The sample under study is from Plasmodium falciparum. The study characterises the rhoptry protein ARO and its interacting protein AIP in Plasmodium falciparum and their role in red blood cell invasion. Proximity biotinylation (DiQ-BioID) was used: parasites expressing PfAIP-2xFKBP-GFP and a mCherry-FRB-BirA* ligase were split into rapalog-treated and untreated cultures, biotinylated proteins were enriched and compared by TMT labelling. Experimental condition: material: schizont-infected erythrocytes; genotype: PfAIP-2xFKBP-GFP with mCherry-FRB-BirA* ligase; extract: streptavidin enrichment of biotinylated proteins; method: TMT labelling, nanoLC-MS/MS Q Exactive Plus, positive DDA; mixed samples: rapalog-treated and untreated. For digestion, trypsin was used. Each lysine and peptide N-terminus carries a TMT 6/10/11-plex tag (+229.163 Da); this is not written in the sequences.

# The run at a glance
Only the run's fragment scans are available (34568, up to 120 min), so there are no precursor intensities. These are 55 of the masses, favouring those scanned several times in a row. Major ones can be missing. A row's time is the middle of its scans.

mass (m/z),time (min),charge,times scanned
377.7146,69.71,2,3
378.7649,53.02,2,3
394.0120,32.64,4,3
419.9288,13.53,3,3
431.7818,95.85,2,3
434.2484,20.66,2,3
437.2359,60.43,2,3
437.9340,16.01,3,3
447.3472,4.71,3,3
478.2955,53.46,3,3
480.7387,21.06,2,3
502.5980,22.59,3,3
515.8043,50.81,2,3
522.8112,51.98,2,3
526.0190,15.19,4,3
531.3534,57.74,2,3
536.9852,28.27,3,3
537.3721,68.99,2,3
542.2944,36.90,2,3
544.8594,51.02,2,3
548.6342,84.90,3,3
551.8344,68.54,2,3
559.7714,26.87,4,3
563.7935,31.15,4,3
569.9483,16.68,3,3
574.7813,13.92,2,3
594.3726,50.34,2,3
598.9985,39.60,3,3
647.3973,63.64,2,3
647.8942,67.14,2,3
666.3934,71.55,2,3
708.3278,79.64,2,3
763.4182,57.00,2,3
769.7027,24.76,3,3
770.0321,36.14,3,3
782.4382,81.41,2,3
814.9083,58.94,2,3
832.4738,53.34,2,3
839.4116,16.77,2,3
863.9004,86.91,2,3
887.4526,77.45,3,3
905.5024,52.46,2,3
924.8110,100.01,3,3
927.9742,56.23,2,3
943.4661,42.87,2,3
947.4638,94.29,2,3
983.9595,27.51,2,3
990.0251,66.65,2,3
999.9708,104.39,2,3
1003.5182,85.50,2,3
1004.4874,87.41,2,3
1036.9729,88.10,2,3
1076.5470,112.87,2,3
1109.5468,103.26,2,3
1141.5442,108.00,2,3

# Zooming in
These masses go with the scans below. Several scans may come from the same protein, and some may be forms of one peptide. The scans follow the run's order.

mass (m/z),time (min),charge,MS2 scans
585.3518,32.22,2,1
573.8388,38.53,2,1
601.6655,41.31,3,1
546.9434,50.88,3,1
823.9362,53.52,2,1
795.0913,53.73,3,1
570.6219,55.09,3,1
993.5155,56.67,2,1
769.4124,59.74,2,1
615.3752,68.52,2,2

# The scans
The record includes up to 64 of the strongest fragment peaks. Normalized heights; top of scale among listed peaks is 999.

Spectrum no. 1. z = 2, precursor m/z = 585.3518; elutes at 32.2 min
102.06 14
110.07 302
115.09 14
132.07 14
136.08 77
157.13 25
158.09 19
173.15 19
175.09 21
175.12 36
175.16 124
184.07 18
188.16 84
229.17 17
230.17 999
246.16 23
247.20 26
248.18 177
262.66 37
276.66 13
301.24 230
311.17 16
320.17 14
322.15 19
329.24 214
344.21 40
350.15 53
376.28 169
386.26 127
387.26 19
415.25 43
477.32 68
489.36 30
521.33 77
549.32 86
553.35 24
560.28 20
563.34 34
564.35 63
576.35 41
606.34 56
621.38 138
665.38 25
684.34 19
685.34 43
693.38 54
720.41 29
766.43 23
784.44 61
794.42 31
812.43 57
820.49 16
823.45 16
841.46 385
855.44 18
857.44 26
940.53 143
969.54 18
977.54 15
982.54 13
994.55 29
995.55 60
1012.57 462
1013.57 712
Candidate sequences:
1. VGYGSTK (confident)
Annotation:
Imm-Y: 136.08
tag ion: 230.17
a1: 301.24
b1: 329.24
y1: 376.28
b2: 386.26
y2: 477.32
a3: 521.33
b3: 549.32
y3: 564.35
precursor-H2O^2: 576.35
b4: 606.34
y4: 621.38
a5: 665.38
b5: 693.38
y5-H2O: 766.43
y5: 784.44
b6: 794.42
y6-H2O: 823.45
y6: 841.46

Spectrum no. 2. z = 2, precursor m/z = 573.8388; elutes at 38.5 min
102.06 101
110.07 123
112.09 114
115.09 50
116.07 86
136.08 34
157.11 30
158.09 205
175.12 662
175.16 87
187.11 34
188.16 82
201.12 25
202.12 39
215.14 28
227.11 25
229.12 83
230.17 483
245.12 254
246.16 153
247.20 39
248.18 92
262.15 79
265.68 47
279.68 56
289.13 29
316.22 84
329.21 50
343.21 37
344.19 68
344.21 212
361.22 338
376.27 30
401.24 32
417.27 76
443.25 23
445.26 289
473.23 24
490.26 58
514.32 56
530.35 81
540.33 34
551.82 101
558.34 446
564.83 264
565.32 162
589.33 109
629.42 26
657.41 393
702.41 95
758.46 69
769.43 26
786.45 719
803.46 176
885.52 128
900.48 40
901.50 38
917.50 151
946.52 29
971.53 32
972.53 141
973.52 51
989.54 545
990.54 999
Candidate sequences:
1. NTIVEVSR (confident)
Annotation:
Imm-E: 102.06
Imm-R-NH3: 112.09
y1-H2O: 157.11
y1-NH3: 158.09
y1: 175.12
int(VS): 187.11
int(VE-CO): 201.12
int(TI): 215.14
int(VE): 229.12
tag ion: 230.17
y2-NH3: 245.12
y2: 262.15
a1: 316.22
y3-H2O: 343.21
y3-NH3: 344.19
b1: 344.21
y3: 361.22
a2: 417.27
int(TIVE): 443.25
b2: 445.26
y4-NH3: 473.23
y4: 490.26
a3: 530.35
b3-H2O: 540.33
b3: 558.34
precursor-H2O^2: 564.83
precursor-NH3^2: 565.32
y5: 589.33
a4: 629.42
b4: 657.41
y6: 702.41
a5: 758.46
b5-NH3: 769.43
b5: 786.45
y7: 803.46
b6: 885.52

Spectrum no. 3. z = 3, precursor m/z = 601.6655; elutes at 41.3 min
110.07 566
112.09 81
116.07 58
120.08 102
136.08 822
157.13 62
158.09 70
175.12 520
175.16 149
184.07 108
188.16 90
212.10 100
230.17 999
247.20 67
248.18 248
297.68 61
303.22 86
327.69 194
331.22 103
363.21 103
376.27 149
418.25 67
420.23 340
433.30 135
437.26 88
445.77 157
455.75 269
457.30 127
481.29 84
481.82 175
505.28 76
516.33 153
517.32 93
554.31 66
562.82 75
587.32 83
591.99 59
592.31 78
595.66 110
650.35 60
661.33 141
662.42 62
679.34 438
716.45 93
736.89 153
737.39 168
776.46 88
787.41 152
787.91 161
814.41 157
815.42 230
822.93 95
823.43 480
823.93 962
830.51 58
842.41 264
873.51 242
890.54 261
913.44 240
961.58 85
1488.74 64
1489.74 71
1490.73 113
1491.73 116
Candidate sequences:
1. TSSSSYAPNFKR (confident)
Annotation:
Imm-R-NH3: 112.09
Imm-F: 120.08
Imm-Y: 136.08
y1-NH3: 158.09
y1: 175.12
tag ion: 230.17
a1: 303.22
b1: 331.22
b2: 418.25
y5-NH3^2: 437.26
y5^2: 445.77
y6^2: 481.29
b3: 505.28
y7-NH3^2: 554.31
y7^2: 562.82
b4: 592.31
precursor-H2O^3: 595.66
b5-H2O: 661.33
y3-NH3: 662.42
b5: 679.34
y11^2: 736.89
y11^2 isotope: 737.39
y4-NH3: 776.46
a6: 814.41
b6: 842.41
y5-NH3: 873.51
y5: 890.54
b7: 913.44
y6: 961.58

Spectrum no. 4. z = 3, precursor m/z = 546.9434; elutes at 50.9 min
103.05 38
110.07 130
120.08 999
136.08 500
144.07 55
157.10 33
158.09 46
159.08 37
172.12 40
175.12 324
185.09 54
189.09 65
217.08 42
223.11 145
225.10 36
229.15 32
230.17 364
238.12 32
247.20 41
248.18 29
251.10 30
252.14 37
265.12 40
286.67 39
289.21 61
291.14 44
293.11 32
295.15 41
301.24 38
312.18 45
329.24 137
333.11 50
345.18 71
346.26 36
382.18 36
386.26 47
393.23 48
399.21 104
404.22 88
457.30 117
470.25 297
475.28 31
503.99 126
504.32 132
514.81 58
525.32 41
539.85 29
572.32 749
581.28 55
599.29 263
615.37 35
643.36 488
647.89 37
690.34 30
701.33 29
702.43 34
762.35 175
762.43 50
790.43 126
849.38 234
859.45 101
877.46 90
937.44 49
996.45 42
Candidate sequences:
1. VQDAFSYEASHR (confident)
Annotation:
Imm-H: 110.07
Imm-F: 120.08
Imm-Y: 136.08
y1-NH3: 158.09
int(AS): 159.08
y1: 175.12
int(SY-CO): 223.11
int(SH): 225.10
tag ion: 230.17
int(SY): 251.10
int(YE-CO): 265.12
y5-H2O^2: 291.14
int(YE): 293.11
y2-NH3: 295.15
a1: 301.24
y2: 312.18
b1: 329.24
y3-NH3: 382.18
y3: 399.21
b2: 457.30
y4: 470.25
b3: 572.32
y5-H2O: 581.28
y5: 599.29
a4: 615.37
b4: 643.36
y6: 762.35
a5: 762.43
b5: 790.43
y7: 849.38
b6-H2O: 859.45
b6: 877.46
y8: 996.45

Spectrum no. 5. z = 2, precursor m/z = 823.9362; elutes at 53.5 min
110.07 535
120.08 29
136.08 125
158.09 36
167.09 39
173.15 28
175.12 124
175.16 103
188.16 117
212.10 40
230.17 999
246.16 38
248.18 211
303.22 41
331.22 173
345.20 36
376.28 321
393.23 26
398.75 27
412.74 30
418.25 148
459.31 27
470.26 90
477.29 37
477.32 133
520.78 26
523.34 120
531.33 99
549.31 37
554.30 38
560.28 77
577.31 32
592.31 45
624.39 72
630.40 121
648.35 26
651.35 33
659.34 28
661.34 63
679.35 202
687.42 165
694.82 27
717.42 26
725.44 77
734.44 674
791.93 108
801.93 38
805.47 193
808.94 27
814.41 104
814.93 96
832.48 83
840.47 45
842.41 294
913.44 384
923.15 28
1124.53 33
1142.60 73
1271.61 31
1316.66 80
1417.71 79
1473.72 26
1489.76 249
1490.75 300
Compared with scan 3, this peptide measures about 156.12 Da lighter. Recurring here: scan 3's b1, b2, b4, b5, b6 and b7. Shifted by that mass: that scan's y5 to 734.44 (y4 here), y6 to 805.47 (y5 here).
Candidate sequences:
1. TSSSSYAPNFK (fairly confident)
Annotation:
Imm-F: 120.08
Imm-Y: 136.08
int(PN): 212.10
tag ion: 230.17
a1: 303.22
b1: 331.22
y1: 376.28
b2: 418.25
a3: 477.29
y2: 523.34
b4: 592.31
a5: 651.35
b5-H2O: 661.34
b5: 679.35
y4-NH3: 717.42
y4: 734.44
y5: 805.47
a6: 814.41
precursor-H2O^2: 814.93
b6: 842.41
b7: 913.44
b9: 1124.53
y8: 1142.60
b10: 1271.61
y10: 1316.66

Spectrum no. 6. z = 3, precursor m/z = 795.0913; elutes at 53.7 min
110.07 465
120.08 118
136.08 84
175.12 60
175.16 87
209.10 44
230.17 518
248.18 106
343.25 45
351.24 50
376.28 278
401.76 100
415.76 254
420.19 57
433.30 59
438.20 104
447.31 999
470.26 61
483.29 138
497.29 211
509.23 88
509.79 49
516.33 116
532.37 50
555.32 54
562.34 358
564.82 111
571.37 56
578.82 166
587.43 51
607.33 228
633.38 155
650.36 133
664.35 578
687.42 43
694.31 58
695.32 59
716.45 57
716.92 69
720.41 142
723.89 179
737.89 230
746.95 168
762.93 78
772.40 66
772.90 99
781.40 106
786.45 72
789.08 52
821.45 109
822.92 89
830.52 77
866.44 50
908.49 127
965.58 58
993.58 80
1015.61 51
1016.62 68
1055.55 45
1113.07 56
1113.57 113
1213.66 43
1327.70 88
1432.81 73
Candidate sequences:
1. KNEYYGNFSTSAN[+0.9840]AK picked at isotope +1 (fairly confident)
Annotation:
Imm-F: 120.08
Imm-Y: 136.08
tag ion: 230.17
b2^2: 351.24
y1: 376.28
b3^2: 415.76
y2: 447.31
b4^2: 497.29
y3: 562.34
b5^2: 578.82
b1: 587.43
b6^2: 607.33
y4: 633.38
b7^2: 664.35
y5: 720.41
b8^2: 737.89
b9-H2O^2: 772.40
b9-H2O^2 isotope: 772.90
b9^2: 781.40
precursor-NH3^3: 789.08
y6: 821.45
b10-H2O^2: 822.92
b3: 830.52
b11-H2O^2: 866.44
y7: 908.49
a4: 965.58
b4: 993.58
y8: 1055.55
b6: 1213.66
b7: 1327.70

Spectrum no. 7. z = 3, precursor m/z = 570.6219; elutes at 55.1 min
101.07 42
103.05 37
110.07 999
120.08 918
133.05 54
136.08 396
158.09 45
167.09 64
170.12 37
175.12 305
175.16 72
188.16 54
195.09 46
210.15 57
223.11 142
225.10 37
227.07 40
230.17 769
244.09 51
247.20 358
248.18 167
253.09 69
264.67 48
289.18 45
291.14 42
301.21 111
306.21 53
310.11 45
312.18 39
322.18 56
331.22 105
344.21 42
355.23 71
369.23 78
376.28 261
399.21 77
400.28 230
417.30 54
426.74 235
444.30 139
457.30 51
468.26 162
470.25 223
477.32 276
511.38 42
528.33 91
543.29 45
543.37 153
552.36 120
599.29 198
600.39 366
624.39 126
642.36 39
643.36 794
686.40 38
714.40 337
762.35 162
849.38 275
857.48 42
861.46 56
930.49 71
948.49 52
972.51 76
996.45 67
Against scan 4, the neutral mass is about 71.04 Da heavier. The peaks in common include that scan's y1, y2, y3, y4, y5, y6, y7 and y8. Shifted by that mass: that scan's b1 to 400.28 (b2 here), b2 to 528.33 (b3 here), b3 to 643.36 (b4 here), b4 to 714.40 (b5 here), b5 to 861.46 (b6 here).
Candidate sequences:
1. AVQDAFSYEASHR (confident)
Annotation:
Imm-Q: 101.07
Imm-H: 110.07
Imm-F: 120.08
Imm-Y: 136.08
y1-NH3: 158.09
y1: 175.12
int(SH): 225.10
tag ion: 230.17
int(QD): 244.09
y5-H2O^2: 291.14
b1: 301.21
y2: 312.18
y3: 399.21
b2: 400.28
y4: 470.25
b3: 528.33
y5: 599.29
b4: 643.36
a5: 686.40
b5: 714.40
y6: 762.35
y7: 849.38
b6: 861.46
b7-H2O: 930.49
b7: 948.49
y8: 996.45

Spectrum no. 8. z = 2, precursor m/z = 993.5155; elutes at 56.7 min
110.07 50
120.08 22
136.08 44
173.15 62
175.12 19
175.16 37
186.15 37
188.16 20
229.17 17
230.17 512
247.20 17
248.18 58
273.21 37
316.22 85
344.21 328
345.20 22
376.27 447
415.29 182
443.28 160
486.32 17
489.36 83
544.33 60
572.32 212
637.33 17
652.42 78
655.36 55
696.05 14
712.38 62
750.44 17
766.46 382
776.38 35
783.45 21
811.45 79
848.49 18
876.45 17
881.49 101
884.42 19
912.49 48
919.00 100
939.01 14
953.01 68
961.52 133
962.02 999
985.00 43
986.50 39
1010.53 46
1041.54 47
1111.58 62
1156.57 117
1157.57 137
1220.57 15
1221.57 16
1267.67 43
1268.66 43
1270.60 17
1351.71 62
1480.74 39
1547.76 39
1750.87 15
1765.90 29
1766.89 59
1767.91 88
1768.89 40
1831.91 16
Candidate sequences:
1. NVEM[+15.9949]GVTEN[+0.9840]NYIK (confident)
Annotation:
Imm-Y: 136.08
tag ion: 230.17
a1: 316.22
b1: 344.21
y1: 376.27
a2: 415.29
b2: 443.28
y2: 489.36
a3: 544.33
b3: 572.32
y3: 652.42
b4-CH4SO: 655.36
b5-CH4SO: 712.38
y4: 766.46
b5: 776.38
b6-CH4SO: 811.45
y5: 881.49
b7-CH4SO: 912.49
precursor-CH4SO^2: 961.52
precursor-NH3^2: 985.00
y6: 1010.53
b8-CH4SO: 1041.54
y7: 1111.58
b9-CH4SO: 1156.57
b9-CH4SO isotope: 1157.57
b9: 1220.57
b9 isotope: 1221.57
y9: 1267.67
y9 isotope: 1268.66
b10-CH4SO: 1270.60

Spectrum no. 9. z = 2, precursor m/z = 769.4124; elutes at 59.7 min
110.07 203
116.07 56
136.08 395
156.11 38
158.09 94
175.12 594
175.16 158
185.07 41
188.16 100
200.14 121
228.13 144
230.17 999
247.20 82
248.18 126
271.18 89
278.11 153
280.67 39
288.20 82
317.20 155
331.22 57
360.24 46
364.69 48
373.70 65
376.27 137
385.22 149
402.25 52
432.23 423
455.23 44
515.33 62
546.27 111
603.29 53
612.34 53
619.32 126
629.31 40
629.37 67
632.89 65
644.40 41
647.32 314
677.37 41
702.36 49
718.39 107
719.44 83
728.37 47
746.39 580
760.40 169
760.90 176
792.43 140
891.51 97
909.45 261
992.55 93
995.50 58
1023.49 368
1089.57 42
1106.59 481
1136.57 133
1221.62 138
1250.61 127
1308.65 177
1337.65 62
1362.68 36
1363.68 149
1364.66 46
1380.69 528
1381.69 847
Candidate sequences:
1. SDNTVYNINIR (confident)
Annotation:
Imm-Y: 136.08
y1-NH3: 158.09
y1: 175.12
int(NI-CO): 200.14
int(NI): 228.13
tag ion: 230.17
y2-NH3: 271.18
int(YN): 278.11
y2: 288.20
b1: 317.20
y3-NH3: 385.22
y3: 402.25
b2: 432.23
y4: 515.33
b3: 546.27
y5-NH3: 612.34
a4: 619.32
b4-H2O: 629.31
y5: 629.37
b4: 647.32
a5: 718.39
b5-H2O: 728.37
b5: 746.39
precursor-H2O^2: 760.40
precursor-NH3^2: 760.90
y6: 792.43
y7: 891.51
b6: 909.45
y8: 992.55
a7: 995.50
b7: 1023.49
y9-NH3: 1089.57
y9: 1106.59
b8: 1136.57
y10: 1221.62
b9: 1250.61

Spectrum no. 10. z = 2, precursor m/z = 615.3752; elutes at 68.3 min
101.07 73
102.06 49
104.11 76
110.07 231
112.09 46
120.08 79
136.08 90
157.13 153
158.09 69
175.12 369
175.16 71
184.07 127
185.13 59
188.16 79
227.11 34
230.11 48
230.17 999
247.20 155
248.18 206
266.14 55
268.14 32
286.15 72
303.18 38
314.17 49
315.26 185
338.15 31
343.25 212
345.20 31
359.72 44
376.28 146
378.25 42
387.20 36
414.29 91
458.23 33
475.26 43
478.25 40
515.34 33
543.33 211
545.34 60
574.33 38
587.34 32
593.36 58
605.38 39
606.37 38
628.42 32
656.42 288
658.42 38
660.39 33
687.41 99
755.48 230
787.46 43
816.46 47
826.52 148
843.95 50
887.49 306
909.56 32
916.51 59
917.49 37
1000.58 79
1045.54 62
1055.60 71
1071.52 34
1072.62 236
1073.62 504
Candidate sequences:
1. IAELVATQR (confident)
Annotation:
Imm-Q: 101.07
Imm-E: 102.06
Imm-R-NH3: 112.09
y1-NH3: 158.09
y1: 175.12
tag ion: 230.17
y2-NH3: 286.15
y2: 303.18
int(AEL): 314.17
a1: 315.26
b1: 343.25
y3-NH3: 387.20
b2: 414.29
y4-NH3: 458.23
y4: 475.26
a3: 515.34
b3: 543.33
y5: 574.33
precursor-H2O^2: 606.37
a4: 628.42
b4: 656.42
y6: 687.41
b5: 755.48
y7: 816.46
b6: 826.52
y8: 887.49
b7-H2O: 909.56

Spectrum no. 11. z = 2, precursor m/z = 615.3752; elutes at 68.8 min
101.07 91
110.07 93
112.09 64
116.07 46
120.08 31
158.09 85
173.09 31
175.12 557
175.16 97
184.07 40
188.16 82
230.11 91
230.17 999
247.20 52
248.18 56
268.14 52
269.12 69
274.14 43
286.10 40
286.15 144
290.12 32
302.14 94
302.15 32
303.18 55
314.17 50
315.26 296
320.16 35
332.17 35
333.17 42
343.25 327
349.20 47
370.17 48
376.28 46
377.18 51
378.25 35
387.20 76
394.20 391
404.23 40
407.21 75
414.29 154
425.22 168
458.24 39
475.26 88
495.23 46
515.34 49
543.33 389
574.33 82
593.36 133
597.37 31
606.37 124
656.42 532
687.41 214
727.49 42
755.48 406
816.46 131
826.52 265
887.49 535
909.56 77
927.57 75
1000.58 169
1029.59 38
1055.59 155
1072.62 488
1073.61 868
Same precursor as scan 10. Shared peaks include scan 10's b6, y1, y2, y4, y5, y6, y7 and y8.
Candidate sequences:
1. IAELVATQR (confident)
Annotation:
Imm-Q: 101.07
Imm-R-NH3: 112.09
y1-NH3: 158.09
int(AT): 173.09
y1: 175.12
int(TQ): 230.11
tag ion: 230.17
y2-NH3: 286.15
y2: 303.18
int(AEL): 314.17
a1: 315.26
b1: 343.25
y3-NH3: 387.20
y3: 404.23
b2: 414.29
y4-NH3: 458.24
y4: 475.26
a3: 515.34
b3: 543.33
y5: 574.33
precursor-H2O^2: 606.37
b4: 656.42
y6: 687.41
a5: 727.49
b5: 755.48
y7: 816.46
b6: 826.52
y8: 887.49
b7-H2O: 909.56
b7: 927.57

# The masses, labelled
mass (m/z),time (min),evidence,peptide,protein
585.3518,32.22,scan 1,VGYGSTK,Erythrocyte membrane-associated antigen (Q8IC35)
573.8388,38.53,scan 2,NTIVEVSR,Erythrocyte membrane-associated antigen (Q8IC35)
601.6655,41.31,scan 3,TSSSSYAPNFKR,Erythrocyte membrane-associated antigen (Q8IC35)
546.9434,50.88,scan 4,VQDAFSYEASHR,Erythrocyte membrane-associated antigen (Q8IC35)
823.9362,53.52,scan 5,TSSSSYAPNFK,Erythrocyte membrane-associated antigen (Q8IC35)
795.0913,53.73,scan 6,KNEYYGNFSTSAN[+0.9840]AK picked at isotope +1,Erythrocyte membrane-associated antigen (Q8IC35)
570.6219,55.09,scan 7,AVQDAFSYEASHR,Erythrocyte membrane-associated antigen (Q8IC35)
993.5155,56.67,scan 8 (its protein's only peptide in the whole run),NVEM[+15.9949]GVTEN[+0.9840]NYIK,Glideosome associated protein with multiple membrane spans 2 (Q8IFN1) (rests on one peptide)
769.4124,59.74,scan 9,SDNTVYNINIR,Erythrocyte membrane-associated antigen (Q8IC35)
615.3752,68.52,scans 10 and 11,IAELVATQR,Erythrocyte membrane-associated antigen (Q8IC35)

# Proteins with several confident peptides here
- Scans 1, 2, 3, 4, 5, 6, 7, 9, 10 and 11: 9 peptides of Erythrocyte membrane-associated antigen (PF3D7_0703500, Q8IC35). These scans cover residues 478-489, 746-760, 937-945, 1288-1294, 1378-1385, 1627-1637 and 2118-2130 of its 2299 residues.